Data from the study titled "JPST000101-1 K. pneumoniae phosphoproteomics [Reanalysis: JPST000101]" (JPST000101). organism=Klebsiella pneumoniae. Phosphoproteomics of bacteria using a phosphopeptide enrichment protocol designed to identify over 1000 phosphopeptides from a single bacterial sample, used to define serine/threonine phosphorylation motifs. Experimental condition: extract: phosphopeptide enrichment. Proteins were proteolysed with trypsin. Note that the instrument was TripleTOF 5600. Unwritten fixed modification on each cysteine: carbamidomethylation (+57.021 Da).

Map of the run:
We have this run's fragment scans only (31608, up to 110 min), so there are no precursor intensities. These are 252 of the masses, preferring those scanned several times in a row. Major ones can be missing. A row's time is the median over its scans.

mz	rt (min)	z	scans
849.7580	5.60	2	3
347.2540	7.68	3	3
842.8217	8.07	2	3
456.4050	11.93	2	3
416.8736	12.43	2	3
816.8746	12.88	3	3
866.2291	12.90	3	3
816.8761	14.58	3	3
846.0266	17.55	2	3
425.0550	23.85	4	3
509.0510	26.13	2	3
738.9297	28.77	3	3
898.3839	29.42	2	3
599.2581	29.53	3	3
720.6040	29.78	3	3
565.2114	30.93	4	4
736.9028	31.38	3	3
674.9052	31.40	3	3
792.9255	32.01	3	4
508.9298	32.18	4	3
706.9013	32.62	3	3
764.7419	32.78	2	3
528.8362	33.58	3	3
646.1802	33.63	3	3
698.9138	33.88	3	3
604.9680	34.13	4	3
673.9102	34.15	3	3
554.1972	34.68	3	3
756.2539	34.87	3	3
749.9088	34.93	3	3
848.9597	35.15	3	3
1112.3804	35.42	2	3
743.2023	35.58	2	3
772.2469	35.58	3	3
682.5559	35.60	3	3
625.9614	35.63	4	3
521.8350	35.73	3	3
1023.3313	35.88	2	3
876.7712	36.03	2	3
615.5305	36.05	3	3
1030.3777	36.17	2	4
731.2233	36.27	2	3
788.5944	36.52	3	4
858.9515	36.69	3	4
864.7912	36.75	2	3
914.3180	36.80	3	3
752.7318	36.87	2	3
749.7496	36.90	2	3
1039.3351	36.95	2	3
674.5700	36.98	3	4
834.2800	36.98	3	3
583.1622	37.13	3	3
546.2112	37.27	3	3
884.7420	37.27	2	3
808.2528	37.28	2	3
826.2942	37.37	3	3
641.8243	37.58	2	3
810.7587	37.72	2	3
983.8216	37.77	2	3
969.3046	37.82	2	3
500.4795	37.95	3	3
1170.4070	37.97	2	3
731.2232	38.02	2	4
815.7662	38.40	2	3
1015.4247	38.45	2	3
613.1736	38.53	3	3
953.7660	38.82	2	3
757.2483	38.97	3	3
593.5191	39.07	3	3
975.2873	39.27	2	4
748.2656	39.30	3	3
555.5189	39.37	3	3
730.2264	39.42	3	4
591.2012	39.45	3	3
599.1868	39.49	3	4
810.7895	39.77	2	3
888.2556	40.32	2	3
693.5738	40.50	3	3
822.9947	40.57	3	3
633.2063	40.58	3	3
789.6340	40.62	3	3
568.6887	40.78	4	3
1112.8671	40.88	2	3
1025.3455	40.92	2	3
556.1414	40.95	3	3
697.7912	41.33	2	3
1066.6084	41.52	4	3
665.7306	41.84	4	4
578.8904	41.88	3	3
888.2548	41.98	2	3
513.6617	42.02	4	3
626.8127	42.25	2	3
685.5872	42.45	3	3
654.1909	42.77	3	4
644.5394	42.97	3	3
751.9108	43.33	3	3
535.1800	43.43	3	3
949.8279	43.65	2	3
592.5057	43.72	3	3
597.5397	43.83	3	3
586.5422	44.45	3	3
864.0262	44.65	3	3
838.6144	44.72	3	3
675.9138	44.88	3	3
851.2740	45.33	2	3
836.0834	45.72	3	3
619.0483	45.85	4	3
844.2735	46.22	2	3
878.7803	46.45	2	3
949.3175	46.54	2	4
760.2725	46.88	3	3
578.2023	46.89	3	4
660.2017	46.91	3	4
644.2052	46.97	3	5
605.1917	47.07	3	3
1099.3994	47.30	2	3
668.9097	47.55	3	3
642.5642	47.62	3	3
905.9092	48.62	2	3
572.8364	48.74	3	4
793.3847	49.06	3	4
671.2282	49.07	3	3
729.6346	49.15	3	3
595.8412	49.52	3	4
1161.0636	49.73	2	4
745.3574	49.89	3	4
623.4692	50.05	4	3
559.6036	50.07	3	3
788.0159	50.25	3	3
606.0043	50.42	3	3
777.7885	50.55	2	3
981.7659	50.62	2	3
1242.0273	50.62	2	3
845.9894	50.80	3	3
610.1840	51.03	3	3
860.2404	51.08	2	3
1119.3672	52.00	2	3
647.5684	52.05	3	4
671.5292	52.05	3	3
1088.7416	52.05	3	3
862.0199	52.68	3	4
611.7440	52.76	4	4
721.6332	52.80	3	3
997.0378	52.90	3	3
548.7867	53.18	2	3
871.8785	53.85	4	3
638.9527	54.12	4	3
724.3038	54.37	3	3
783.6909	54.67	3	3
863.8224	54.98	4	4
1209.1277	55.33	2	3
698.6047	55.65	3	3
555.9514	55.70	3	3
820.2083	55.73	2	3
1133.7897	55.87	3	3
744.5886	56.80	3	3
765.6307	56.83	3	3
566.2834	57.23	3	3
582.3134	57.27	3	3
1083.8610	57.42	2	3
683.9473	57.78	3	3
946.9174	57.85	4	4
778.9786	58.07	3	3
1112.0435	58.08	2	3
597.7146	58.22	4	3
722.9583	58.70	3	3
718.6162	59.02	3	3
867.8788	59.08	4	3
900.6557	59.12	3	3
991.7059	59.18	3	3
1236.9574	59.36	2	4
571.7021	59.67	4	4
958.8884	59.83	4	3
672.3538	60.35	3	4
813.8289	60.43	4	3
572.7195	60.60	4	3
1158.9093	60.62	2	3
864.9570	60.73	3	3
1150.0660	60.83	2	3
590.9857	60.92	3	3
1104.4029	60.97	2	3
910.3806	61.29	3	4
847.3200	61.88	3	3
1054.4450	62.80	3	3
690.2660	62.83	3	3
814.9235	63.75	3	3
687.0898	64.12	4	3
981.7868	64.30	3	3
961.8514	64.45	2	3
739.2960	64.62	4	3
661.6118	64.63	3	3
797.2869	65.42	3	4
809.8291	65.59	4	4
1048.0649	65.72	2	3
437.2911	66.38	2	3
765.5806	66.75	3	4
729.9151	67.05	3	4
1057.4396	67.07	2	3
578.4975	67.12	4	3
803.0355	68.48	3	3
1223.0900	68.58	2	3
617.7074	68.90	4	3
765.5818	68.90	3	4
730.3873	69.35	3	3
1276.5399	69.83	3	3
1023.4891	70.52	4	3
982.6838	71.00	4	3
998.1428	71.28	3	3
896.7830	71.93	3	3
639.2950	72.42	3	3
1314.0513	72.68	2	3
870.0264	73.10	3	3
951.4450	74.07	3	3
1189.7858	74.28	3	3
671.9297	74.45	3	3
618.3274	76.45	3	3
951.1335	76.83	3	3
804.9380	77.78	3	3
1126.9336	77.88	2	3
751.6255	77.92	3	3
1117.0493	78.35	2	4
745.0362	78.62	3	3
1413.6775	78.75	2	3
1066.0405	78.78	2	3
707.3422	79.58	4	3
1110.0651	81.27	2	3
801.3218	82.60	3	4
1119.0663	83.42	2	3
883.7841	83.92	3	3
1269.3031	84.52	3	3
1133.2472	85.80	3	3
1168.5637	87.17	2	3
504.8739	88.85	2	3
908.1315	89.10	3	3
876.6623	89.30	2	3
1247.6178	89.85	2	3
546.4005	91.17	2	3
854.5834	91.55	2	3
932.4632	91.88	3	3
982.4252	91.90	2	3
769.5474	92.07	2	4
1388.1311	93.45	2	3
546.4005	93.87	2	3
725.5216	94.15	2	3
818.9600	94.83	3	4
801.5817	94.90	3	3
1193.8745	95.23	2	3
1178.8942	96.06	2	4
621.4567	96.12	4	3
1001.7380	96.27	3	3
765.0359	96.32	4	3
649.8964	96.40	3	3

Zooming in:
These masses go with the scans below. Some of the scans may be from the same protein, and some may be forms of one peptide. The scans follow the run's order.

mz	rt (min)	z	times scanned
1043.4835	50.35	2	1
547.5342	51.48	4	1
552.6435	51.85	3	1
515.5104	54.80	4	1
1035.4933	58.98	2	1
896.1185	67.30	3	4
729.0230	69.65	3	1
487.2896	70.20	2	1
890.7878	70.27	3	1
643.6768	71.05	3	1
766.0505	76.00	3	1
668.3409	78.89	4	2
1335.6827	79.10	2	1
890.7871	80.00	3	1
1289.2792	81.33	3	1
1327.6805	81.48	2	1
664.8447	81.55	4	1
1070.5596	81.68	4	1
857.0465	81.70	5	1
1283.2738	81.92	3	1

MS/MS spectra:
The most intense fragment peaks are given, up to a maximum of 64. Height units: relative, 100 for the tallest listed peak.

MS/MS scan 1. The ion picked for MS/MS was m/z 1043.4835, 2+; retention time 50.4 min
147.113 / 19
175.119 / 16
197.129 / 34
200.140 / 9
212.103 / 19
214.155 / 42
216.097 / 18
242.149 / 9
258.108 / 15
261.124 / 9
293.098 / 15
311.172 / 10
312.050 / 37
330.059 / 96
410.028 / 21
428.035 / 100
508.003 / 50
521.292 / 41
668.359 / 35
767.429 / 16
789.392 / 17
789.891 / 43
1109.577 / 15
Best hit: QISQM(+15.99)EDEAEAAVFSSTVK [90%]
Fragment assignments:
147.113 / 19 [y1]
175.119 / 16 [unknown]
197.129 / 34 [unknown]
200.140 / 9 [unknown]
212.103 / 19 [unknown]
214.155 / 42 [a2]
216.097 / 18 [unknown]
242.149 / 9 [b2]
258.108 / 15 [unknown]
261.124 / 9 [unknown]
293.098 / 15 [unknown]
311.172 / 10 [b3-H2O]
312.050 / 37 [unknown]
330.059 / 96 [unknown]
410.028 / 21 [unknown]
428.035 / 100 [unknown]
508.003 / 50 [unknown]
521.292 / 41 [y5]
668.359 / 35 [y6]
767.429 / 16 [y7]
789.392 / 17 [unknown]
789.891 / 43 [unknown]
1109.577 / 15 [y11]

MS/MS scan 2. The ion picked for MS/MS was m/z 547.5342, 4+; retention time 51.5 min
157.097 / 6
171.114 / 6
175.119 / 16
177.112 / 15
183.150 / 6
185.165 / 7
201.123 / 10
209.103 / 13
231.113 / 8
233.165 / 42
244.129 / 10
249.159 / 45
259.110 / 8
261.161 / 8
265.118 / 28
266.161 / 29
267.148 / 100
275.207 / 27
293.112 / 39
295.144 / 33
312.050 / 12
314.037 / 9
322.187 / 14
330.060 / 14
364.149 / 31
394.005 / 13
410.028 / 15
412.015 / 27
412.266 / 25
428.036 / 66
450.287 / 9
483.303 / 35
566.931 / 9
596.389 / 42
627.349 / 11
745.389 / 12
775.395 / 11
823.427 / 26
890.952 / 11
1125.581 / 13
Best hit: FFIYEAYKDDEAVLAHKK [90%]
Fragment assignments:
157.097 / 6 [unknown]
171.114 / 6 [unknown]
175.119 / 16 [unknown]
177.112 / 15 [unknown]
183.150 / 6 [unknown]
185.165 / 7 [unknown]
201.123 / 10 [unknown]
209.103 / 13 [unknown]
231.113 / 8 [unknown]
233.165 / 42 [unknown]
244.129 / 10 [unknown]
249.159 / 45 [unknown]
259.110 / 8 [unknown]
261.161 / 8 [unknown]
265.118 / 28 [unknown]
266.161 / 29 [unknown]
267.148 / 100 [a2]
275.207 / 27 [y2]
293.112 / 39 [unknown]
295.144 / 33 [b2]
312.050 / 12 [unknown]
314.037 / 9 [unknown]
322.187 / 14 [internal LAH]
330.060 / 14 [unknown]
364.149 / 31 [internal YEA]
394.005 / 13 [unknown]
410.028 / 15 [unknown]
412.015 / 27 [unknown]
412.266 / 25 [y3]
428.036 / 66 [unknown]
450.287 / 9 [unknown]
483.303 / 35 [y4]
566.931 / 9 [unknown]
596.389 / 42 [y5]
627.349 / 11 [y11^2]
745.389 / 12 [unknown]
775.395 / 11 [unknown]
823.427 / 26 [unknown]
890.952 / 11 [unknown]
1125.581 / 13 [y10]

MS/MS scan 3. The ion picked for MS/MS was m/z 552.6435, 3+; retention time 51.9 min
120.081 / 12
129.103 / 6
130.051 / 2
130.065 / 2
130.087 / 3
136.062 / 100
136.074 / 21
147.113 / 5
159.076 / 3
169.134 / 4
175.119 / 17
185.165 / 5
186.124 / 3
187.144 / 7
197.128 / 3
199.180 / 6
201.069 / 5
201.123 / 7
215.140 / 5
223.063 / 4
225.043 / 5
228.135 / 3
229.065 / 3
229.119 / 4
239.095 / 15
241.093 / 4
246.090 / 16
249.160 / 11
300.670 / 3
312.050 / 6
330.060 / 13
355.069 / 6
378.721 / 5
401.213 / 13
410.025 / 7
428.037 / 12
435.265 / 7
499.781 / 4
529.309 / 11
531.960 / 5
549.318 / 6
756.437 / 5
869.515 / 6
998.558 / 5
Best hit: MNVTLVEINIKPER [99%]
Fragment assignments:
120.081 / 12 [unknown]
129.103 / 6 [unknown]
130.051 / 2 [unknown]
130.065 / 2 [unknown]
130.087 / 3 [unknown]
136.062 / 100 [unknown]
136.074 / 21 [unknown]
147.113 / 5 [unknown]
159.076 / 3 [unknown]
169.134 / 4 [unknown]
175.119 / 17 [y1]
185.165 / 5 [unknown]
186.124 / 3 [unknown]
187.144 / 7 [unknown]
197.128 / 3 [unknown]
199.180 / 6 [unknown]
201.069 / 5 [unknown]
201.123 / 7 [unknown]
215.140 / 5 [unknown]
223.063 / 4 [unknown]
225.043 / 5 [unknown]
228.135 / 3 [unknown]
229.065 / 3 [b2-NH3]
229.119 / 4 [unknown]
239.095 / 15 [unknown]
241.093 / 4 [unknown]
246.090 / 16 [b2]
249.160 / 11 [unknown]
300.670 / 3 [unknown]
312.050 / 6 [unknown]
330.060 / 13 [unknown]
355.069 / 6 [unknown]
378.721 / 5 [y6^2]
401.213 / 13 [y3]
410.025 / 7 [unknown]
428.037 / 12 [unknown]
435.265 / 7 [y7^2]
499.781 / 4 [y8^2]
529.309 / 11 [y4]
531.960 / 5 [unknown]
549.318 / 6 [y9^2]
756.437 / 5 [y6]
869.515 / 6 [y7]
998.558 / 5 [y8]

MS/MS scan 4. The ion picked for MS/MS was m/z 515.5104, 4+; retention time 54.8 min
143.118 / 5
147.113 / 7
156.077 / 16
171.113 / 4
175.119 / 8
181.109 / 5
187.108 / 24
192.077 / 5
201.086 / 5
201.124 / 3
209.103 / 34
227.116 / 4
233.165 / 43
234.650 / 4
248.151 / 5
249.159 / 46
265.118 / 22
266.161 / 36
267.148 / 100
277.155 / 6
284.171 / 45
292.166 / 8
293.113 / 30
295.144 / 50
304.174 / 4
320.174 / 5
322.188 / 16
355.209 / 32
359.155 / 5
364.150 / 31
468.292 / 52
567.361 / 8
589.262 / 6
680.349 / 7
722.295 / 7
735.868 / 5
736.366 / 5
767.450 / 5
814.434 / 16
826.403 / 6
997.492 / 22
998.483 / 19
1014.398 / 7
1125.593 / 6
Compared with scan 2, the neutral mass is about 128.10 Da lighter. Recurring here: scan 2's b2. Moved by the same mass: scan 2's y2 to 147.113 (y1 here), y3 to 284.171 (y2 here), y4 to 355.209 (y3 here), y5 to 468.292 (y4 here), y10 to 997.492 (y9 here).
Best hit: FFIYEAYKDDEAVLAHK [99%]
Fragment assignments:
143.118 / 5 [internal AV-CO]
147.113 / 7 [y1]
156.077 / 16 [unknown]
171.113 / 4 [internal AV]
175.119 / 8 [unknown]
181.109 / 5 [internal AH-CO]
187.108 / 24 [unknown]
192.077 / 5 [unknown]
201.086 / 5 [internal EA]
201.124 / 3 [unknown]
209.103 / 34 [internal AH]
227.116 / 4 [unknown]
233.165 / 43 [unknown]
234.650 / 4 [y4^2]
248.151 / 5 [unknown]
249.159 / 46 [internal IY-CO]
265.118 / 22 [internal YE-CO]
266.161 / 36 [y2-H2O]
267.148 / 100 [a2]
277.155 / 6 [internal IY]
284.171 / 45 [y2]
292.166 / 8 [internal YK]
293.113 / 30 [internal YE]
295.144 / 50 [b2]
304.174 / 4 [unknown]
320.174 / 5 [unknown]
322.188 / 16 [internal LAH]
355.209 / 32 [y3]
359.155 / 5 [internal KDD]
364.150 / 31 [internal YEA]
468.292 / 52 [y4]
567.361 / 8 [y5]
589.262 / 6 [unknown]
680.349 / 7 [y12^2]
722.295 / 7 [unknown]
735.868 / 5 [y13-H2O^2]
736.366 / 5 [y13-NH3^2]
767.450 / 5 [y7]
814.434 / 16 [unknown]
826.403 / 6 [y14^2]
997.492 / 22 [y9]
998.483 / 19 [unknown]
1014.398 / 7 [unknown]
1125.593 / 6 [y10]

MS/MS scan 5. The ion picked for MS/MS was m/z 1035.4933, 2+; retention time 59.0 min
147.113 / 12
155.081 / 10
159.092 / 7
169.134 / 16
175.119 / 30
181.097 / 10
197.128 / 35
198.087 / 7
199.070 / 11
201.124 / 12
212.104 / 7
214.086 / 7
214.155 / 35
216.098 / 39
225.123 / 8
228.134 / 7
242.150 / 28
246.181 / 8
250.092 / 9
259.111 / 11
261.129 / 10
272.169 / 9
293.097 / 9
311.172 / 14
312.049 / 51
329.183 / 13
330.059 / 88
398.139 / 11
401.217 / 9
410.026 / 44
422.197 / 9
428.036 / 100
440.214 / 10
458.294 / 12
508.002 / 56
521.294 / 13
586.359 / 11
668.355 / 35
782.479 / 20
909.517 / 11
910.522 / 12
Against scan 1, this peptide measures about 15.98 Da lighter. Shared peaks include that scan's b2, y1 and y5.
Best hit: QISQMEDEAEAAVFSSTVK [90%]
Fragment assignments:
147.113 / 12 [y1]
155.081 / 10 [unknown]
159.092 / 7 [unknown]
169.134 / 16 [unknown]
175.119 / 30 [unknown]
181.097 / 10 [unknown]
197.128 / 35 [unknown]
198.087 / 7 [unknown]
199.070 / 11 [unknown]
201.124 / 12 [unknown]
212.104 / 7 [unknown]
214.086 / 7 [unknown]
214.155 / 35 [a2]
216.098 / 39 [unknown]
225.123 / 8 [b2-NH3]
228.134 / 7 [unknown]
242.150 / 28 [b2]
246.181 / 8 [y2]
250.092 / 9 [unknown]
259.111 / 11 [unknown]
261.129 / 10 [unknown]
272.169 / 9 [unknown]
293.097 / 9 [unknown]
311.172 / 14 [b3-H2O]
312.049 / 51 [unknown]
329.183 / 13 [b3]
330.059 / 88 [unknown]
398.139 / 11 [unknown]
401.217 / 9 [unknown]
410.026 / 44 [unknown]
422.197 / 9 [unknown]
428.036 / 100 [unknown]
440.214 / 10 [b4-NH3]
458.294 / 12 [unknown]
508.002 / 56 [unknown]
521.294 / 13 [y5]
586.359 / 11 [unknown]
668.355 / 35 [unknown]
782.479 / 20 [unknown]
909.517 / 11 [unknown]
910.522 / 12 [unknown]

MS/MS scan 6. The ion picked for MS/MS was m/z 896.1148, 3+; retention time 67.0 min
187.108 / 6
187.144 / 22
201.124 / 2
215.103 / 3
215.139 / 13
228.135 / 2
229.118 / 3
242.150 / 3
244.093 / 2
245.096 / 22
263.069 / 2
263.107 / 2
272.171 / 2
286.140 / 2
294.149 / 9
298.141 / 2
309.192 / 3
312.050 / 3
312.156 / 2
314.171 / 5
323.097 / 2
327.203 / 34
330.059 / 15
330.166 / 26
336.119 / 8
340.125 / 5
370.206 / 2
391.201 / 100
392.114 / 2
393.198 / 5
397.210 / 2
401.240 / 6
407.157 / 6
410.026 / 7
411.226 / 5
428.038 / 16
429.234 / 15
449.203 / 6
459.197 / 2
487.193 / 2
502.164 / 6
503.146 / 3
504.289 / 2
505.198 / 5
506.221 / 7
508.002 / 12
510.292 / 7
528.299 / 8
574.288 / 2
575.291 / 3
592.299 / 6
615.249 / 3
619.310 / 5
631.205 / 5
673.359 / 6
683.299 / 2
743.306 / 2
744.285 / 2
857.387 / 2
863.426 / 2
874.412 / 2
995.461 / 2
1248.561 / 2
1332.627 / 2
Best hit: TLDVVYIGDYAVIQQM(+15.99)DELIPM(+15.99)K [90%]
Fragment assignments:
187.108 / 6 [internal DV-CO]
187.144 / 22 [a2]
201.124 / 2 [internal LD-CO]
215.103 / 3 [internal DV]
215.139 / 13 [b2]
228.135 / 2 [unknown]
229.118 / 3 [internal LD]
242.150 / 3 [internal IQ]
244.093 / 2 [unknown]
245.096 / 22 [internal PM(+15.99)]
263.069 / 2 [internal M(+15.99)D]
263.107 / 2 [unknown]
272.171 / 2 [unknown]
286.140 / 2 [internal IGD]
294.149 / 9 [y2]
298.141 / 2 [unknown]
309.192 / 3 [y5^2]
312.050 / 3 [unknown]
312.156 / 2 [b3-H2O]
314.171 / 5 [internal DVV]
323.097 / 2 [unknown]
327.203 / 34 [y3-CH4SO]
330.059 / 15 [unknown]
330.166 / 26 [b3]
336.119 / 8 [internal GDY]
340.125 / 5 [unknown]
370.206 / 2 [unknown]
391.201 / 100 [y3]
392.114 / 2 [internal M(+15.99)DE]
393.198 / 5 [unknown]
397.210 / 2 [unknown]
401.240 / 6 [a4]
407.157 / 6 [internal GDYA]
410.026 / 7 [unknown]
411.226 / 5 [b4-H2O]
428.038 / 16 [unknown]
429.234 / 15 [b4]
449.203 / 6 [internal YIGD]
459.197 / 2 [unknown]
487.193 / 2 [unknown]
502.164 / 6 [unknown]
503.146 / 3 [unknown]
504.289 / 2 [y4]
505.198 / 5 [internal M(+15.99)DEL]
506.221 / 7 [unknown]
508.002 / 12 [unknown]
510.292 / 7 [b5-H2O]
528.299 / 8 [b5]
574.288 / 2 [unknown]
575.291 / 3 [unknown]
592.299 / 6 [unknown]
615.249 / 3 [unknown]
619.310 / 5 [unknown]
631.205 / 5 [unknown]
673.359 / 6 [b6-H2O]
683.299 / 2 [unknown]
743.306 / 2 [unknown]
744.285 / 2 [unknown]
857.387 / 2 [unknown]
863.426 / 2 [unknown]
874.412 / 2 [unknown]
995.461 / 2 [unknown]
1248.561 / 2 [unknown]
1332.627 / 2 [unknown]

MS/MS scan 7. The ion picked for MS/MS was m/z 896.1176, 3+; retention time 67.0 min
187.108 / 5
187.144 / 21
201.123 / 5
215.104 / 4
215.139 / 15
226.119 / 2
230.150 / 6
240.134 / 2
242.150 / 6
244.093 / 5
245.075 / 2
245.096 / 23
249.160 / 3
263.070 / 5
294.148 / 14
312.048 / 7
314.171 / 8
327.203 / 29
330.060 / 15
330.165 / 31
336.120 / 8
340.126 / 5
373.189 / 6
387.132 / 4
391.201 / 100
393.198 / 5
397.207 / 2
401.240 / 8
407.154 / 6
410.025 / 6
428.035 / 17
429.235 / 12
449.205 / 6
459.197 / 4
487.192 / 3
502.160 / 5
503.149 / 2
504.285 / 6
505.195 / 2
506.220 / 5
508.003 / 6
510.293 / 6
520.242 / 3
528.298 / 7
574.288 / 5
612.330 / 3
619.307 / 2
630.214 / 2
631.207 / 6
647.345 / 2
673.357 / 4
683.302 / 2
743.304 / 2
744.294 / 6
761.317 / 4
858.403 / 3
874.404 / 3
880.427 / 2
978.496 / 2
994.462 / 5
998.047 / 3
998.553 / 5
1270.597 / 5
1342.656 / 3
Same precursor as scan 6 and at about the same time. Shared peaks include that scan's b2, b3, b4, b5, y2, y3 and y4.
Best hit: TLDVVYIGDYAVIQQM(+15.99)DELIPM(+15.99)K [90%]
Fragment assignments:
187.108 / 5 [internal DV-CO]
187.144 / 21 [a2]
201.123 / 5 [unknown]
215.104 / 4 [internal DV]
215.139 / 15 [b2]
226.119 / 2 [unknown]
230.150 / 6 [y2-CH4SO]
240.134 / 2 [unknown]
242.150 / 6 [internal IQ]
244.093 / 5 [unknown]
245.075 / 2 [internal DE]
245.096 / 23 [internal PM(+15.99)]
249.160 / 3 [unknown]
263.070 / 5 [internal M(+15.99)D]
294.148 / 14 [y2]
312.048 / 7 [unknown]
314.171 / 8 [internal DVV]
327.203 / 29 [y3-CH4SO]
330.060 / 15 [unknown]
330.165 / 31 [b3]
336.120 / 8 [internal GDY]
340.126 / 5 [unknown]
373.189 / 6 [y3-H2O]
387.132 / 4 [unknown]
391.201 / 100 [y3]
393.198 / 5 [unknown]
397.207 / 2 [unknown]
401.240 / 8 [a4]
407.154 / 6 [internal GDYA]
410.025 / 6 [unknown]
428.035 / 17 [unknown]
429.235 / 12 [b4]
449.205 / 6 [internal YIGD]
459.197 / 4 [unknown]
487.192 / 3 [unknown]
502.160 / 5 [unknown]
503.149 / 2 [unknown]
504.285 / 6 [y4]
505.195 / 2 [internal M(+15.99)DEL]
506.220 / 5 [unknown]
508.003 / 6 [unknown]
510.293 / 6 [b5-H2O]
520.242 / 3 [unknown]
528.298 / 7 [b5]
574.288 / 5 [unknown]
612.330 / 3 [unknown]
619.307 / 2 [unknown]
630.214 / 2 [unknown]
631.207 / 6 [unknown]
647.345 / 2 [unknown]
673.357 / 4 [b6-H2O]
683.302 / 2 [unknown]
743.304 / 2 [unknown]
744.294 / 6 [unknown]
761.317 / 4 [unknown]
858.403 / 3 [unknown]
874.404 / 3 [unknown]
880.427 / 2 [unknown]
978.496 / 2 [unknown]
994.462 / 5 [unknown]
998.047 / 3 [unknown]
998.553 / 5 [unknown]
1270.597 / 5 [unknown]
1342.656 / 3 [unknown]

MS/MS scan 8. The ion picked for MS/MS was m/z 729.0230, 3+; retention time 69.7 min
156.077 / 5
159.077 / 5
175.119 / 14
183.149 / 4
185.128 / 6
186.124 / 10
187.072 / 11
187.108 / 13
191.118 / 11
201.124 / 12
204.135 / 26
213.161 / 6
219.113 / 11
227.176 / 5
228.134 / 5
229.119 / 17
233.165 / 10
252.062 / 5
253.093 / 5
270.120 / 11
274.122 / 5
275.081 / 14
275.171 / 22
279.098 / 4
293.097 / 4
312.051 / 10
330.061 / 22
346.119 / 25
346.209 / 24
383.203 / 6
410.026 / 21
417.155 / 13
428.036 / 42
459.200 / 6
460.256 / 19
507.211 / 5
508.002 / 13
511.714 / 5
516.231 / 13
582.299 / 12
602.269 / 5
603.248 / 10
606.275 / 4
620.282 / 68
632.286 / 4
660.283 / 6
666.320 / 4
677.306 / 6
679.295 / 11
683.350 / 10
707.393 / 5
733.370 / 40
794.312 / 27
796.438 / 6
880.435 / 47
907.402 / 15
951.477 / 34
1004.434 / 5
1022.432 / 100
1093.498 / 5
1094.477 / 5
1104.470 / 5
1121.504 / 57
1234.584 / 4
Best hit: KEEEYDLDVIAFLCNAAGK [99%]
Fragment assignments:
156.077 / 5 [unknown]
159.077 / 5 [unknown]
175.119 / 14 [unknown]
183.149 / 4 [unknown]
185.128 / 6 [internal IA]
186.124 / 10 [y2-H2O]
187.072 / 11 [unknown]
187.108 / 13 [y2-NH3]
191.118 / 11 [internal AF-CO]
201.124 / 12 [internal DL-CO]
204.135 / 26 [y2]
213.161 / 6 [internal VI]
219.113 / 11 [internal AF]
227.176 / 5 [unknown]
228.134 / 5 [unknown]
229.119 / 17 [internal DL]
233.165 / 10 [unknown]
252.062 / 5 [unknown]
253.093 / 5 [unknown]
270.120 / 11 [unknown]
274.122 / 5 [internal LC]
275.081 / 14 [internal CN]
275.171 / 22 [y3]
279.098 / 4 [internal YD]
293.097 / 4 [unknown]
312.051 / 10 [unknown]
330.061 / 22 [unknown]
346.119 / 25 [internal CNA]
346.209 / 24 [y4]
383.203 / 6 [unknown]
410.026 / 21 [unknown]
417.155 / 13 [internal CNAA]
428.036 / 42 [unknown]
459.200 / 6 [internal LCNA]
460.256 / 19 [y5]
507.211 / 5 [internal YDLD]
508.002 / 13 [unknown]
511.714 / 5 [b8^2]
516.231 / 13 [b4]
582.299 / 12 [unknown]
602.269 / 5 [unknown]
603.248 / 10 [y6-NH3]
606.275 / 4 [unknown]
620.282 / 68 [y6]
632.286 / 4 [unknown]
660.283 / 6 [unknown]
666.320 / 4 [unknown]
677.306 / 6 [unknown]
679.295 / 11 [b5]
683.350 / 10 [unknown]
707.393 / 5 [unknown]
733.370 / 40 [y7]
794.312 / 27 [b6]
796.438 / 6 [unknown]
880.435 / 47 [y8]
907.402 / 15 [b7]
951.477 / 34 [y9]
1004.434 / 5 [b8-H2O]
1022.432 / 100 [b8]
1093.498 / 5 [unknown]
1094.477 / 5 [unknown]
1104.470 / 5 [b9-NH3]
1121.504 / 57 [b9]
1234.584 / 4 [b10]

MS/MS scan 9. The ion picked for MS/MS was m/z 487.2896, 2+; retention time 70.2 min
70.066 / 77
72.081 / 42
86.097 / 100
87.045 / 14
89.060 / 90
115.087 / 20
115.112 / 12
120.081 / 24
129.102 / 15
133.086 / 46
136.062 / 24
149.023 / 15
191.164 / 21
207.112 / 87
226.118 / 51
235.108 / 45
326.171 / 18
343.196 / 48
Best hit: SFIGLLPQV [90%]
Fragment assignments:
70.066 / 77 [imm P]
72.081 / 42 [imm V]
86.097 / 100 [imm L/I]
87.045 / 14 [unknown]
89.060 / 90 [unknown]
115.087 / 20 [unknown]
115.112 / 12 [unknown]
120.081 / 24 [imm F]
129.102 / 15 [unknown]
133.086 / 46 [unknown]
136.062 / 24 [unknown]
149.023 / 15 [unknown]
191.164 / 21 [unknown]
207.112 / 87 [a2]
226.118 / 51 [internal PQ]
235.108 / 45 [b2]
326.171 / 18 [y3-NH3]
343.196 / 48 [y3]

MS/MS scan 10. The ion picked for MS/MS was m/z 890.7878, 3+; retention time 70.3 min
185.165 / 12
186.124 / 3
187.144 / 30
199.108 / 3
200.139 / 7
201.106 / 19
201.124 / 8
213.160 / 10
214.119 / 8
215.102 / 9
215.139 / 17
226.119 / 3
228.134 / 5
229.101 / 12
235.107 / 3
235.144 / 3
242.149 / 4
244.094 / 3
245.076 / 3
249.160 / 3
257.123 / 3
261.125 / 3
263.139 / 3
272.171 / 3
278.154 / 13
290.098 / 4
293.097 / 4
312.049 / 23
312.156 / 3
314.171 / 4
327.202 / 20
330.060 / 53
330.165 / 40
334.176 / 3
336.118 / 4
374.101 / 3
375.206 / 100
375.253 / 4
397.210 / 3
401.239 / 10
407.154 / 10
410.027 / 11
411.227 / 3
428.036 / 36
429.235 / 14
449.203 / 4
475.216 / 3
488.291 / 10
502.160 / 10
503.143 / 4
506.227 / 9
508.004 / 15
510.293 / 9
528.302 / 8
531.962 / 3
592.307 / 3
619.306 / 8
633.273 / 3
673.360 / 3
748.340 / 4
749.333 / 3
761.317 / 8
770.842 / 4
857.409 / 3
Relative to scan 6, this peptide measures about 15.98 Da lighter. Recurring here: scan 6's b2, b3, b4 and b5.
Best hit: TLDVVYIGDYAVIQQM(+15.99)DELIPMK [90%]
Fragment assignments:
185.165 / 12 [unknown]
186.124 / 3 [unknown]
187.144 / 30 [a2]
199.108 / 3 [unknown]
200.139 / 7 [unknown]
201.106 / 19 [unknown]
201.124 / 8 [unknown]
213.160 / 10 [unknown]
214.119 / 8 [unknown]
215.102 / 9 [unknown]
215.139 / 17 [b2]
226.119 / 3 [unknown]
228.134 / 5 [unknown]
229.101 / 12 [unknown]
235.107 / 3 [unknown]
235.144 / 3 [unknown]
242.149 / 4 [unknown]
244.094 / 3 [unknown]
245.076 / 3 [unknown]
249.160 / 3 [unknown]
257.123 / 3 [unknown]
261.125 / 3 [y2-NH3]
263.139 / 3 [unknown]
272.171 / 3 [unknown]
278.154 / 13 [y2]
290.098 / 4 [unknown]
293.097 / 4 [unknown]
312.049 / 23 [unknown]
312.156 / 3 [b3-H2O]
314.171 / 4 [internal DVV]
327.202 / 20 [unknown]
330.060 / 53 [unknown]
330.165 / 40 [b3]
334.176 / 3 [internal YIG]
336.118 / 4 [internal GDY]
374.101 / 3 [unknown]
375.206 / 100 [y3]
375.253 / 4 [unknown]
397.210 / 3 [unknown]
401.239 / 10 [a4]
407.154 / 10 [internal GDYA]
410.027 / 11 [unknown]
411.227 / 3 [b4-H2O]
428.036 / 36 [unknown]
429.235 / 14 [b4]
449.203 / 4 [internal YIGD]
475.216 / 3 [unknown]
488.291 / 10 [y4]
502.160 / 10 [unknown]
503.143 / 4 [unknown]
506.227 / 9 [unknown]
508.004 / 15 [unknown]
510.293 / 9 [b5-H2O]
528.302 / 8 [b5]
531.962 / 3 [unknown]
592.307 / 3 [unknown]
619.306 / 8 [unknown]
633.273 / 3 [unknown]
673.360 / 3 [b6-H2O]
748.340 / 4 [unknown]
749.333 / 3 [unknown]
761.317 / 8 [unknown]
770.842 / 4 [unknown]
857.409 / 3 [unknown]

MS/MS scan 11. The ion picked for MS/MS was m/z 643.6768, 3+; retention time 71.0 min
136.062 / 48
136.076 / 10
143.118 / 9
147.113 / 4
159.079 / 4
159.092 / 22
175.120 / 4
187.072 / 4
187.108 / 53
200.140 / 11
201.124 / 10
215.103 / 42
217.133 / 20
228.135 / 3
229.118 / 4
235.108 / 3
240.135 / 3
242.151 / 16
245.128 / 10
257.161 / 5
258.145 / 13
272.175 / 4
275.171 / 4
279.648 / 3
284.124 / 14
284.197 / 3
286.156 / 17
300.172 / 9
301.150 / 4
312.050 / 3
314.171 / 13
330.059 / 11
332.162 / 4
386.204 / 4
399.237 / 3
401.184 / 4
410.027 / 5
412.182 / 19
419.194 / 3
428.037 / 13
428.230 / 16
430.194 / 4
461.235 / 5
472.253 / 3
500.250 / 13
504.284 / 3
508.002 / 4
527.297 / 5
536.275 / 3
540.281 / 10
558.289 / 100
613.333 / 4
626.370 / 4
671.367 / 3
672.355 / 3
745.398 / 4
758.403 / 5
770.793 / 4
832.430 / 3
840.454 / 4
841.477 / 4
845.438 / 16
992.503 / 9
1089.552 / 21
Best hit: DVVWLQVPFSSLPGEQK [99%]
Fragment assignments:
136.062 / 48 [unknown]
136.076 / 10 [unknown]
143.118 / 9 [unknown]
147.113 / 4 [y1]
159.079 / 4 [unknown]
159.092 / 22 [imm W]
175.120 / 4 [unknown]
187.072 / 4 [internal GE]
187.108 / 53 [a2]
200.140 / 11 [internal QV-CO]
201.124 / 10 [internal SL]
215.103 / 42 [b2]
217.133 / 20 [internal PF-CO]
228.135 / 3 [internal QV]
229.118 / 4 [unknown]
235.108 / 3 [internal FS]
240.135 / 3 [unknown]
242.151 / 16 [internal LQ]
245.128 / 10 [internal PF]
257.161 / 5 [y2-H2O]
258.145 / 13 [y2-NH3]
272.175 / 4 [internal WL-CO]
275.171 / 4 [y2]
279.648 / 3 [y5^2]
284.124 / 14 [internal PGE]
284.197 / 3 [unknown]
286.156 / 17 [internal VW]
300.172 / 9 [internal WL]
301.150 / 4 [unknown]
312.050 / 3 [unknown]
314.171 / 13 [b3]
330.059 / 11 [unknown]
332.162 / 4 [internal PFS]
386.204 / 4 [y3-H2O]
399.237 / 3 [internal VWL]
401.184 / 4 [unknown]
410.027 / 5 [unknown]
412.182 / 19 [internal PGEQ]
419.194 / 3 [internal PFSS]
428.037 / 13 [unknown]
428.230 / 16 [internal WLQ]
430.194 / 4 [unknown]
461.235 / 5 [y4]
472.253 / 3 [a4]
500.250 / 13 [b4]
504.284 / 3 [unknown]
508.002 / 4 [unknown]
527.297 / 5 [internal VWLQ]
536.275 / 3 [y10-H2O^2]
540.281 / 10 [y5-H2O]
558.289 / 100 [y5]
613.333 / 4 [b5]
626.370 / 4 [unknown]
671.367 / 3 [y6]
672.355 / 3 [unknown]
745.398 / 4 [unknown]
758.403 / 5 [y7]
770.793 / 4 [unknown]
832.430 / 3 [unknown]
840.454 / 4 [b7]
841.477 / 4 [unknown]
845.438 / 16 [y8]
992.503 / 9 [y9]
1089.552 / 21 [y10]

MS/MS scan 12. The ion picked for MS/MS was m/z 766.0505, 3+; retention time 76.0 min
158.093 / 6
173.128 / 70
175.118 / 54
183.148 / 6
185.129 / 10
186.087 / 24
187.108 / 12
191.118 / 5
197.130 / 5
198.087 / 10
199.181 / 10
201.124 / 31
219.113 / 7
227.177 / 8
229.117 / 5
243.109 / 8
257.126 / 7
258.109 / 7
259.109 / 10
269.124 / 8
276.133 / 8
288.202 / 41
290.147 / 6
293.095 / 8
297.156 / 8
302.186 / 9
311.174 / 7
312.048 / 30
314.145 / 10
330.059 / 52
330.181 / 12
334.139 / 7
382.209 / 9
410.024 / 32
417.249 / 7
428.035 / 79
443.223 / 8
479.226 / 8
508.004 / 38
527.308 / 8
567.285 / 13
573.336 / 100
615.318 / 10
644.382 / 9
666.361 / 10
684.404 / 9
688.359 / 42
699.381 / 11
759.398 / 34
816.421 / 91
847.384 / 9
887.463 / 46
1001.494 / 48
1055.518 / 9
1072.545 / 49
Best hit: SLGGQAAVLS(+79.97)FIANAGADGVEIR [95%]
Fragment assignments:
158.093 / 6 [y1-NH3]
173.128 / 70 [a2]
175.118 / 54 [y1]
183.148 / 6 [unknown]
185.129 / 10 [internal IA]
186.087 / 24 [internal GQ]
187.108 / 12 [unknown]
191.118 / 5 [unknown]
197.130 / 5 [unknown]
198.087 / 10 [unknown]
199.181 / 10 [unknown]
201.124 / 31 [b2]
219.113 / 7 [unknown]
227.177 / 8 [unknown]
229.117 / 5 [internal VE]
243.109 / 8 [internal GGQ]
257.126 / 7 [internal GQA]
258.109 / 7 [unknown]
259.109 / 10 [unknown]
269.124 / 8 [unknown]
276.133 / 8 [unknown]
288.202 / 41 [y2]
290.147 / 6 [unknown]
293.095 / 8 [unknown]
297.156 / 8 [b4-H2O]
302.186 / 9 [unknown]
311.174 / 7 [unknown]
312.048 / 30 [unknown]
314.145 / 10 [internal GGQA]
330.059 / 52 [unknown]
330.181 / 12 [unknown]
334.139 / 7 [unknown]
382.209 / 9 [unknown]
410.024 / 32 [unknown]
417.249 / 7 [y3]
428.035 / 79 [unknown]
443.223 / 8 [b5]
479.226 / 8 [unknown]
508.004 / 38 [unknown]
527.308 / 8 [unknown]
567.285 / 13 [b7-H2O]
573.336 / 100 [y5]
615.318 / 10 [unknown]
644.382 / 9 [unknown]
666.361 / 10 [b8-H2O]
684.404 / 9 [unknown]
688.359 / 42 [y6]
699.381 / 11 [unknown]
759.398 / 34 [y7]
816.421 / 91 [y8]
847.384 / 9 [unknown]
887.463 / 46 [y9]
1001.494 / 48 [y10]
1055.518 / 9 [y11-NH3]
1072.545 / 49 [y11]

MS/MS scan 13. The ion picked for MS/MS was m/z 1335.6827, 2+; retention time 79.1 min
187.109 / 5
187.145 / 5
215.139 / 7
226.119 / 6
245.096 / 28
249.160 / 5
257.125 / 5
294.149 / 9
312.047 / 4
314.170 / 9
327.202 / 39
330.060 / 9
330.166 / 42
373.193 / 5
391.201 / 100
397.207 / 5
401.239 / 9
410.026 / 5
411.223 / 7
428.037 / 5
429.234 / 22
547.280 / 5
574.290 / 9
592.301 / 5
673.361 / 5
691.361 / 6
Same neutral mass as scan 10, at another charge, but 9 min later. A modification may sit on another residue here, which would move the fragments between the two sites. Shared peaks include scan 10's b2, b3 and b4.
Best hit: TLDVVYIGDYAVIQQMDELIPM(+15.99)K [90%]
Fragment assignments:
187.109 / 5 [unknown]
187.145 / 5 [a2]
215.139 / 7 [b2]
226.119 / 6 [unknown]
245.096 / 28 [internal PM(+15.99)]
249.160 / 5 [unknown]
257.125 / 5 [internal QQ]
294.149 / 9 [y2]
312.047 / 4 [unknown]
314.170 / 9 [internal DVV]
327.202 / 39 [y3-CH4SO]
330.060 / 9 [unknown]
330.166 / 42 [b3]
373.193 / 5 [y3-H2O]
391.201 / 100 [y3]
397.207 / 5 [unknown]
401.239 / 9 [a4]
410.026 / 5 [unknown]
411.223 / 7 [b4-H2O]
428.037 / 5 [unknown]
429.234 / 22 [b4]
547.280 / 5 [unknown]
574.290 / 9 [unknown]
592.301 / 5 [unknown]
673.361 / 5 [b6-H2O]
691.361 / 6 [b6]

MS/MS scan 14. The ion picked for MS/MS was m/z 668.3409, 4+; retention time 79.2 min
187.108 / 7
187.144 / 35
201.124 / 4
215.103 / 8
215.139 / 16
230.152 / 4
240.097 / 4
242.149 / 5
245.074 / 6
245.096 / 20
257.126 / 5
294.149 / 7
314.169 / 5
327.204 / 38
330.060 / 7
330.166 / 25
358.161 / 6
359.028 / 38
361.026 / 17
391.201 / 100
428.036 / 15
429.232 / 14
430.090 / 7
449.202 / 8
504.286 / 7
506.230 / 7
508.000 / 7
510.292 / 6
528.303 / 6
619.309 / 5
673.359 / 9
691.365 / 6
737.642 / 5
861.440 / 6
Same neutral mass as scan 10, at another charge, but 9 min later. A modification may sit on another residue here, which would move the fragments between the two sites. Recurring here: scan 10's b2, b3, b4 and b5.
Best hit: TLDVVYIGDYAVIQQMDELIPM(+15.99)K [90%]
Fragment assignments:
187.108 / 7 [internal DV-CO]
187.144 / 35 [a2]
201.124 / 4 [unknown]
215.103 / 8 [internal DV]
215.139 / 16 [b2]
230.152 / 4 [y2-CH4SO]
240.097 / 4 [unknown]
242.149 / 5 [internal IQ]
245.074 / 6 [internal DE]
245.096 / 20 [internal PM(+15.99)]
257.126 / 5 [internal QQ]
294.149 / 7 [y2]
314.169 / 5 [internal DVV]
327.204 / 38 [y3-CH4SO]
330.060 / 7 [unknown]
330.166 / 25 [b3]
358.161 / 6 [internal DEL]
359.028 / 38 [unknown]
361.026 / 17 [unknown]
391.201 / 100 [y3]
428.036 / 15 [unknown]
429.232 / 14 [b4]
430.090 / 7 [unknown]
449.202 / 8 [internal YIGD]
504.286 / 7 [y4]
506.230 / 7 [unknown]
508.000 / 7 [unknown]
510.292 / 6 [b5-H2O]
528.303 / 6 [b5]
619.309 / 5 [unknown]
673.359 / 9 [b6-H2O]
691.365 / 6 [b6]
737.642 / 5 [unknown]
861.440 / 6 [y7]

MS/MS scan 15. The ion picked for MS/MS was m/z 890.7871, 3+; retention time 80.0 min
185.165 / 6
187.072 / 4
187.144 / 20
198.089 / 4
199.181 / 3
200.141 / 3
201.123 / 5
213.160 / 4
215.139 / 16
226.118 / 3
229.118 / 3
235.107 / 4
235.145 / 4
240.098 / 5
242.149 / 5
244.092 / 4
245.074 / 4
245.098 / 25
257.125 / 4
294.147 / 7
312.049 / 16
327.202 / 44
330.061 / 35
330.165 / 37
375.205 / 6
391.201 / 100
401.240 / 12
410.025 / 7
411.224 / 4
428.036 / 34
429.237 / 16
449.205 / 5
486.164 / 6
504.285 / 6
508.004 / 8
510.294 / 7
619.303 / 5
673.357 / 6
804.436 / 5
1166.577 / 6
Same precursor as scan 10, but 10 min later. A modification may sit on another residue here, which would move the fragments between the two sites. Recurring here: that scan's b2, b3 and b4.
Best hit: TLDVVYIGDYAVIQQMDELIPM(+15.99)K [90%]
Fragment assignments:
185.165 / 6 [internal VI-CO]
187.072 / 4 [unknown]
187.144 / 20 [a2]
198.089 / 4 [unknown]
199.181 / 3 [unknown]
200.141 / 3 [unknown]
201.123 / 5 [internal LD-CO]
213.160 / 4 [internal VI]
215.139 / 16 [b2]
226.118 / 3 [unknown]
229.118 / 3 [internal LD]
235.107 / 4 [internal YA]
235.145 / 4 [unknown]
240.098 / 5 [unknown]
242.149 / 5 [internal IQ]
244.092 / 4 [unknown]
245.074 / 4 [internal DE]
245.098 / 25 [unknown]
257.125 / 4 [internal QQ]
294.147 / 7 [y2]
312.049 / 16 [unknown]
327.202 / 44 [y3-CH4SO]
330.061 / 35 [unknown]
330.165 / 37 [b3]
375.205 / 6 [unknown]
391.201 / 100 [y3]
401.240 / 12 [a4]
410.025 / 7 [unknown]
411.224 / 4 [b4-H2O]
428.036 / 34 [unknown]
429.237 / 16 [b4]
449.205 / 5 [internal YIGD]
486.164 / 6 [unknown]
504.285 / 6 [y4]
508.004 / 8 [unknown]
510.294 / 7 [b5-H2O]
619.303 / 5 [unknown]
673.357 / 6 [b6-H2O]
804.436 / 5 [unknown]
1166.577 / 6 [unknown]

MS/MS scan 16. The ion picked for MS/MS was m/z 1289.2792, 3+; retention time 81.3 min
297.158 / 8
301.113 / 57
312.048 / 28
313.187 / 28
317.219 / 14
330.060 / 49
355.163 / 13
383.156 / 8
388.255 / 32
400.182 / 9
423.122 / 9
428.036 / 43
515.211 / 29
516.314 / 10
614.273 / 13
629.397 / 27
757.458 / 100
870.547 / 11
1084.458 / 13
Best hit: NDAVDVVSNWMTSGEDIQAIASNNDEM(+15.99)AIGALQALGK with an M+2 precursor [45%]; NDAVDVVSNWM(+15.99)TSGEDIQAIASNNDEMAIGALQALGK with an M+2 precursor [35%]
Fragment assignments, taking the likeliest candidate:
297.158 / 8 [unknown]
301.113 / 57 [b3]
312.048 / 28 [unknown]
313.187 / 28 [internal IQA]
317.219 / 14 [y3]
330.060 / 49 [unknown]
355.163 / 13 [unknown]
383.156 / 8 [b4-NH3]
388.255 / 32 [y4]
400.182 / 9 [b4]
423.122 / 9 [unknown]
428.036 / 43 [unknown]
515.211 / 29 [b5]
516.314 / 10 [y5]
614.273 / 13 [b6]
629.397 / 27 [y6]
757.458 / 100 [y8]
870.547 / 11 [y9]
1084.458 / 13 [unknown]

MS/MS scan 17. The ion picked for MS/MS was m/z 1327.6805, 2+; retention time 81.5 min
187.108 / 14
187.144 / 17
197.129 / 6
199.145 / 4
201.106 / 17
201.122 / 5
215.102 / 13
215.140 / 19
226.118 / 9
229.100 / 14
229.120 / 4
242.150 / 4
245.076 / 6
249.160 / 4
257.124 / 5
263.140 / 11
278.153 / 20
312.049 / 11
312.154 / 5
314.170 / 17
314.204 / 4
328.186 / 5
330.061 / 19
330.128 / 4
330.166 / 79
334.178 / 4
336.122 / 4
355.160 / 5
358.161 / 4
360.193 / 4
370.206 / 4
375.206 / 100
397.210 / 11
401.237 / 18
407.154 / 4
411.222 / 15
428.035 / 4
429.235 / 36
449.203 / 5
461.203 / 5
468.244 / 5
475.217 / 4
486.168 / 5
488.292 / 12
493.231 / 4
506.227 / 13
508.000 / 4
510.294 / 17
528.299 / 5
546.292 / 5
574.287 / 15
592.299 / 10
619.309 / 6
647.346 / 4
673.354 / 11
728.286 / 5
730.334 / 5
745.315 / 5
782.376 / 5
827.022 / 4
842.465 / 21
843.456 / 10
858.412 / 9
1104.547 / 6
Relative to scan 14, this peptide measures about 15.99 Da lighter. The peaks in common include scan 14's b2, b3, b4 and b5. Moved by the same mass: scan 14's y2 to 278.153, y3 to 375.206, y4 to 488.292.
Best hit: TLDVVYIGDYAVIQQMDELIPMK [90%]
Fragment assignments:
187.108 / 14 [internal DV-CO]
187.144 / 17 [a2]
197.129 / 6 [b2-H2O]
199.145 / 4 [internal VV]
201.106 / 17 [internal PM-CO]
201.122 / 5 [internal LD-CO]
215.102 / 13 [internal DV]
215.140 / 19 [b2]
226.118 / 9 [unknown]
229.100 / 14 [internal PM]
229.120 / 4 [internal LD]
242.150 / 4 [internal IQ]
245.076 / 6 [internal DE]
249.160 / 4 [unknown]
257.124 / 5 [internal QQ]
263.140 / 11 [internal VY]
278.153 / 20 [y2]
312.049 / 11 [unknown]
312.154 / 5 [b3-H2O]
314.170 / 17 [internal DVV]
314.204 / 4 [unknown]
328.186 / 5 [internal LDV]
330.061 / 19 [unknown]
330.128 / 4 [unknown]
330.166 / 79 [b3]
334.178 / 4 [internal YIG]
336.122 / 4 [internal GDY]
355.160 / 5 [unknown]
358.161 / 4 [internal DEL]
360.193 / 4 [unknown]
370.206 / 4 [internal IQQ]
375.206 / 100 [y3]
397.210 / 11 [unknown]
401.237 / 18 [a4]
407.154 / 4 [internal GDYA]
411.222 / 15 [b4-H2O]
428.035 / 4 [unknown]
429.235 / 36 [b4]
449.203 / 5 [internal YIGD]
461.203 / 5 [unknown]
468.244 / 5 [unknown]
475.217 / 4 [unknown]
486.168 / 5 [unknown]
488.292 / 12 [y4]
493.231 / 4 [unknown]
506.227 / 13 [unknown]
508.000 / 4 [unknown]
510.294 / 17 [b5-H2O]
528.299 / 5 [b5]
546.292 / 5 [unknown]
574.287 / 15 [unknown]
592.299 / 10 [unknown]
619.309 / 6 [unknown]
647.346 / 4 [unknown]
673.354 / 11 [y11^2]
728.286 / 5 [unknown]
730.334 / 5 [unknown]
745.315 / 5 [unknown]
782.376 / 5 [unknown]
827.022 / 4 [unknown]
842.465 / 21 [unknown]
843.456 / 10 [b8-H2O]
858.412 / 9 [unknown]
1104.547 / 6 [y9]

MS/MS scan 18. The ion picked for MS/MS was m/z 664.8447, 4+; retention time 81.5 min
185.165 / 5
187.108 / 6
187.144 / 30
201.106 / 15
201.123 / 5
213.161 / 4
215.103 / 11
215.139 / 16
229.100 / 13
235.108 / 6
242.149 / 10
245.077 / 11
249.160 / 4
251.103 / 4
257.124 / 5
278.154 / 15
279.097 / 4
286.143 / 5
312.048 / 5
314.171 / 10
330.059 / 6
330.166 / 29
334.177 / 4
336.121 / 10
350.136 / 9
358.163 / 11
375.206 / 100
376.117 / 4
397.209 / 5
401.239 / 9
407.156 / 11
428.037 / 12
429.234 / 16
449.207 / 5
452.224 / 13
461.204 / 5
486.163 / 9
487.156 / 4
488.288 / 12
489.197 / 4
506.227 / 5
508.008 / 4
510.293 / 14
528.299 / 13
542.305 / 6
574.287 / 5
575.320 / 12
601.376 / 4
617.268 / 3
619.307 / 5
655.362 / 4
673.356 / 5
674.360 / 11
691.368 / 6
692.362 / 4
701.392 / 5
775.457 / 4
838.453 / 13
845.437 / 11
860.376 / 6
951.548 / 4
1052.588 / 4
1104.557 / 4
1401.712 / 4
Best hit: TLDVVYIGDYAVIQQMDELIPMK with an M+2 precursor [95%]
Fragment assignments:
185.165 / 5 [internal VI-CO]
187.108 / 6 [internal DV-CO]
187.144 / 30 [a2]
201.106 / 15 [internal PM-CO]
201.123 / 5 [unknown]
213.161 / 4 [internal VI]
215.103 / 11 [internal DV]
215.139 / 16 [b2]
229.100 / 13 [internal PM]
235.108 / 6 [internal YA]
242.149 / 10 [internal IQ]
245.077 / 11 [internal DE]
249.160 / 4 [unknown]
251.103 / 4 [internal DY-CO]
257.124 / 5 [internal QQ]
278.154 / 15 [y2]
279.097 / 4 [internal DY]
286.143 / 5 [unknown]
312.048 / 5 [unknown]
314.171 / 10 [internal DVV]
330.059 / 6 [unknown]
330.166 / 29 [b3]
334.177 / 4 [internal YIG]
336.121 / 10 [internal GDY]
350.136 / 9 [internal DYA]
358.163 / 11 [internal DEL]
375.206 / 100 [y3]
376.117 / 4 [internal MDE]
397.209 / 5 [unknown]
401.239 / 9 [a4]
407.156 / 11 [internal GDYA]
428.037 / 12 [unknown]
429.234 / 16 [b4]
449.207 / 5 [internal YIGD]
452.224 / 13 [unknown]
461.204 / 5 [unknown]
486.163 / 9 [unknown]
487.156 / 4 [unknown]
488.288 / 12 [y4]
489.197 / 4 [unknown]
506.227 / 5 [unknown]
508.008 / 4 [unknown]
510.293 / 14 [b5-H2O]
528.299 / 13 [b5]
542.305 / 6 [unknown]
574.287 / 5 [unknown]
575.320 / 12 [unknown]
601.376 / 4 [y5]
617.268 / 3 [unknown]
619.307 / 5 [unknown]
655.362 / 4 [unknown]
673.356 / 5 [unknown]
674.360 / 11 [unknown]
691.368 / 6 [b6]
692.362 / 4 [unknown]
701.392 / 5 [unknown]
775.457 / 4 [unknown]
838.453 / 13 [unknown]
845.437 / 11 [y7]
860.376 / 6 [unknown]
951.548 / 4 [unknown]
1052.588 / 4 [unknown]
1104.557 / 4 [unknown]
1401.712 / 4 [unknown]

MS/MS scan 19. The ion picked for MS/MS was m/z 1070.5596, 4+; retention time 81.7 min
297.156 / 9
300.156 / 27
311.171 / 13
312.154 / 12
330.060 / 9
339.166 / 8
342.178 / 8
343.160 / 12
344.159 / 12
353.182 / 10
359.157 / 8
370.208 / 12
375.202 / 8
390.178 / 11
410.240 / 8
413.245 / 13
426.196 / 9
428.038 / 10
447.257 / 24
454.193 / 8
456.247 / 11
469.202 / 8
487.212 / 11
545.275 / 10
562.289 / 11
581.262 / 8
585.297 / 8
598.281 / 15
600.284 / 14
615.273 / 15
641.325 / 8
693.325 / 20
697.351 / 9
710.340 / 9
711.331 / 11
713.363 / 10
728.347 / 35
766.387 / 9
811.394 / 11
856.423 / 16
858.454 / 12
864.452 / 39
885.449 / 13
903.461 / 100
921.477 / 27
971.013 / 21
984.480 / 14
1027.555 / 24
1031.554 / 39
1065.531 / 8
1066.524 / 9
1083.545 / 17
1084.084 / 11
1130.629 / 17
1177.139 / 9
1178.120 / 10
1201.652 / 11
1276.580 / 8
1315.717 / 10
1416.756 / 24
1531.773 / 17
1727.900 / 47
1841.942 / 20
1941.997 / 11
Best hit: GDVSQQLQQVQNFIGQGVDAIIVNPVDTNAVKPIMDQATK [99%]
Fragment assignments:
297.156 / 9 [unknown]
300.156 / 27 [internal DAI]
311.171 / 13 [internal VNP]
312.154 / 12 [internal PVD]
330.060 / 9 [unknown]
339.166 / 8 [unknown]
342.178 / 8 [internal VQN]
343.160 / 12 [internal GVDA]
344.159 / 12 [internal SQQ]
353.182 / 10 [unknown]
359.157 / 8 [b4]
370.208 / 12 [internal QQL]
375.202 / 8 [internal NFI]
390.178 / 11 [internal QNF]
410.240 / 8 [internal VNPV]
413.245 / 13 [unknown]
426.196 / 9 [internal NPVD]
428.038 / 10 [unknown]
447.257 / 24 [y4]
454.193 / 8 [unknown]
456.247 / 11 [unknown]
469.202 / 8 [b5-H2O]
487.212 / 11 [b5]
545.275 / 10 [unknown]
562.289 / 11 [y5]
581.262 / 8 [unknown]
585.297 / 8 [unknown]
598.281 / 15 [internal PVDTNA]
600.284 / 14 [unknown]
615.273 / 15 [b6]
641.325 / 8 [unknown]
693.325 / 20 [y6]
697.351 / 9 [unknown]
710.340 / 9 [b7-H2O]
711.331 / 11 [b7-NH3]
713.363 / 10 [unknown]
728.347 / 35 [b7]
766.387 / 9 [y14^2]
811.394 / 11 [unknown]
856.423 / 16 [b8]
858.454 / 12 [unknown]
864.452 / 39 [y16^2]
885.449 / 13 [y8-H2O]
903.461 / 100 [y8]
921.477 / 27 [y17^2]
971.013 / 21 [y18^2]
984.480 / 14 [b9]
1027.555 / 24 [y19^2]
1031.554 / 39 [y9]
1065.531 / 8 [b10-H2O]
1066.524 / 9 [b10-NH3]
1083.545 / 17 [b10]
1084.084 / 11 [y20^2]
1130.629 / 17 [y10]
1177.139 / 9 [y22^2]
1178.120 / 10 [unknown]
1201.652 / 11 [y11]
1276.580 / 8 [unknown]
1315.717 / 10 [y12]
1416.756 / 24 [y13]
1531.773 / 17 [y14]
1727.900 / 47 [y16]
1841.942 / 20 [y17]
1941.997 / 11 [unknown]

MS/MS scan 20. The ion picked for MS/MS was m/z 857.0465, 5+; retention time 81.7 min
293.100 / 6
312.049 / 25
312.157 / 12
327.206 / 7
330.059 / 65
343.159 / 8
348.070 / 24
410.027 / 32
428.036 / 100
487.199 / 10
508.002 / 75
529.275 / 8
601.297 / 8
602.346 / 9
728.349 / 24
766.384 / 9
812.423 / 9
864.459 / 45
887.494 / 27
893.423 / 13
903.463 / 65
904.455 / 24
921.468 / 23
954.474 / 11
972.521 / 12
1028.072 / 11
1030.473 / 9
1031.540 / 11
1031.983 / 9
Best hit: GDVSQQLQQVQNFIGQGVDAIIVNPVDTNAVKPIMDQATK with an M+2 precursor [30%]; GDVSQQLQQVQN(+0.98)FIGQGVDAIIVNPVDTNAVKPIMDQATK with an M+1 precursor [15%]
Fragment assignments, taking the likeliest candidate:
293.100 / 6 [unknown]
312.049 / 25 [unknown]
312.157 / 12 [unknown]
327.206 / 7 [unknown]
330.059 / 65 [unknown]
343.159 / 8 [internal GVDA]
348.070 / 24 [unknown]
410.027 / 32 [unknown]
428.036 / 100 [unknown]
487.199 / 10 [unknown]
508.002 / 75 [unknown]
529.275 / 8 [unknown]
601.297 / 8 [unknown]
602.346 / 9 [unknown]
728.349 / 24 [b7]
766.384 / 9 [y14^2]
812.423 / 9 [unknown]
864.459 / 45 [y16^2]
887.494 / 27 [unknown]
893.423 / 13 [unknown]
903.463 / 65 [y8]
904.455 / 24 [unknown]
921.468 / 23 [y17^2]
954.474 / 11 [unknown]
972.521 / 12 [unknown]
1028.072 / 11 [unknown]
1030.473 / 9 [unknown]
1031.540 / 11 [y9]
1031.983 / 9 [unknown]

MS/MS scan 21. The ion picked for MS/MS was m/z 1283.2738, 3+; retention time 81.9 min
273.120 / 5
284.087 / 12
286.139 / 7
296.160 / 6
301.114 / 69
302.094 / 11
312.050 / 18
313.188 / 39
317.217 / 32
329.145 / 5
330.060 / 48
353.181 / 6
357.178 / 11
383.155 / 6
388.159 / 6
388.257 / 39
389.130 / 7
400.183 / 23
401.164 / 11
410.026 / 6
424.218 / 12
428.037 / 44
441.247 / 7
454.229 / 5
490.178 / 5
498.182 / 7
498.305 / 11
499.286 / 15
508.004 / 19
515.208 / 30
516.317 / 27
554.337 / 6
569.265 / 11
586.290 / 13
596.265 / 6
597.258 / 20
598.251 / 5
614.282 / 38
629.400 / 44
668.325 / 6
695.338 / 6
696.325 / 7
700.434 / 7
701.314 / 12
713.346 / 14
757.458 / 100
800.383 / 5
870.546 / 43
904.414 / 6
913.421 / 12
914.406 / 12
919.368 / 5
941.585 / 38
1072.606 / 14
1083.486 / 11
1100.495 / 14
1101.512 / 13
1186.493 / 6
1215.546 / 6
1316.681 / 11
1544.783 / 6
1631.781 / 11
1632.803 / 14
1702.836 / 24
Best hit: NDAVDVVSNWMTSGEDIQAIASNNDEMAIGALQALGK [99%]
Fragment assignments:
273.120 / 5 [a3]
284.087 / 12 [b3-NH3]
286.139 / 7 [internal DAV]
296.160 / 6 [unknown]
301.114 / 69 [b3]
302.094 / 11 [unknown]
312.050 / 18 [unknown]
313.188 / 39 [internal IQA]
317.217 / 32 [y3]
329.145 / 5 [unknown]
330.060 / 48 [unknown]
353.181 / 6 [unknown]
357.178 / 11 [internal DIQ]
383.155 / 6 [b4-NH3]
388.159 / 6 [internal SNW]
388.257 / 39 [y4]
389.130 / 7 [internal SGED]
400.183 / 23 [b4]
401.164 / 11 [internal DAVD]
410.026 / 6 [unknown]
424.218 / 12 [unknown]
428.037 / 44 [unknown]
441.247 / 7 [unknown]
454.229 / 5 [unknown]
490.178 / 5 [unknown]
498.182 / 7 [b5-NH3]
498.305 / 11 [unknown]
499.286 / 15 [y5-NH3]
508.004 / 19 [unknown]
515.208 / 30 [b5]
516.317 / 27 [y5]
554.337 / 6 [unknown]
569.265 / 11 [unknown]
586.290 / 13 [unknown]
596.265 / 6 [b6-H2O]
597.258 / 20 [b6-NH3]
598.251 / 5 [unknown]
614.282 / 38 [b6]
629.400 / 44 [y6]
668.325 / 6 [unknown]
695.338 / 6 [b7-H2O]
696.325 / 7 [b7-NH3]
700.434 / 7 [y7]
701.314 / 12 [unknown]
713.346 / 14 [b7]
757.458 / 100 [y8]
800.383 / 5 [b8]
870.546 / 43 [y9]
904.414 / 6 [unknown]
913.421 / 12 [unknown]
914.406 / 12 [b9]
919.368 / 5 [unknown]
941.585 / 38 [y10]
1072.606 / 14 [y11]
1083.486 / 11 [b10-NH3]
1100.495 / 14 [b10]
1101.512 / 13 [unknown]
1186.493 / 6 [unknown]
1215.546 / 6 [unknown]
1316.681 / 11 [y13]
1544.783 / 6 [y15]
1631.781 / 11 [y16]
1632.803 / 14 [unknown]
1702.836 / 24 [y17]

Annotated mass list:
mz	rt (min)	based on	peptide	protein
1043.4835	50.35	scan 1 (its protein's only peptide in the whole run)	QISQM(+15.99)EDEAEAAVFSSTVK	DUF2594 family protein (A0A331XU59) (rests on one peptide)
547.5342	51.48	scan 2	FFIYEAYKDDEAVLAHKK	lsrG
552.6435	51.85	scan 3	MNVTLVEINIKPER	lsrG
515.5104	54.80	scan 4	FFIYEAYKDDEAVLAHK	lsrG
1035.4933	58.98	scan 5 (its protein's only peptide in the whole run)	QISQMEDEAEAAVFSSTVK	DUF2594 family protein (A0A331XU59) (rests on one peptide)
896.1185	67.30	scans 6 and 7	TLDVVYIGDYAVIQQM(+15.99)DELIPM(+15.99)K	Lysozyme inhibitor (A0A2X3I705)
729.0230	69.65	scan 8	KEEEYDLDVIAFLCNAAGK	terX
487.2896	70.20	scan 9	SFIGLLPQV	lsrG
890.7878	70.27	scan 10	TLDVVYIGDYAVIQQM(+15.99)DELIPMK	Lysozyme inhibitor (A0A2X3I705)
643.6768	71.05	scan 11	DVVWLQVPFSSLPGEQK	Glycine betaine ABC transporter substrate-binding protein (A0A0W8ABX9)
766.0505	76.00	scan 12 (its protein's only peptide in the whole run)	SLGGQAAVLS(+79.97)FIANAGADGVEIR	Epimerase KguE (A0A330X1B2) (rests on one peptide)
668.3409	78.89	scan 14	TLDVVYIGDYAVIQQMDELIPM(+15.99)K	Lysozyme inhibitor (A0A2X3I705)
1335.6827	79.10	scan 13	TLDVVYIGDYAVIQQMDELIPM(+15.99)K	Lysozyme inhibitor (A0A2X3I705)
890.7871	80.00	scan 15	TLDVVYIGDYAVIQQMDELIPM(+15.99)K	Lysozyme inhibitor (A0A2X3I705)
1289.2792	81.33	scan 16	NDAVDVVSNWMTSGEDIQAIASNNDEM(+15.99)AIGALQALGK with an M+2 precursor (site uncertain)	Sugar ABC transporter substrate-binding protein (A0AAW9URE3)
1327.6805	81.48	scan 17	TLDVVYIGDYAVIQQMDELIPMK	Lysozyme inhibitor (A0A2X3I705)
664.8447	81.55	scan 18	TLDVVYIGDYAVIQQMDELIPMK with an M+2 precursor	Lysozyme inhibitor (A0A2X3I705)
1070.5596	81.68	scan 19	GDVSQQLQQVQNFIGQGVDAIIVNPVDTNAVKPIMDQATK	Sugar ABC transporter substrate-binding protein (A0AAW9URE3)
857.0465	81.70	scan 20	GDVSQQLQQVQNFIGQGVDAIIVNPVDTNAVKPIMDQATK with an M+2 precursor (only a guess)	Sugar ABC transporter substrate-binding protein (A0AAW9URE3), if the peptide is right
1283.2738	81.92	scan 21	NDAVDVVSNWMTSGEDIQAIASNNDEMAIGALQALGK	Sugar ABC transporter substrate-binding protein (A0AAW9URE3)

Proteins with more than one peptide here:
- Scans 2, 3, 4 and 9: 4 peptides of (4S)-4-hydroxy-5-phosphonooxypentane-2,3-dione isomerase (lsrG, A6TEB3). These scans cover residues 1-14, 50-67 and 90-98 of its 98 residues.
- Scans 16, 19 and 21: 2 peptides of Sugar ABC transporter substrate-binding protein (FME62_03985, A0AAW9URE3). These scans cover residues 64-103 and 193-229 of its 307 residues. Scan 20 may belong here too.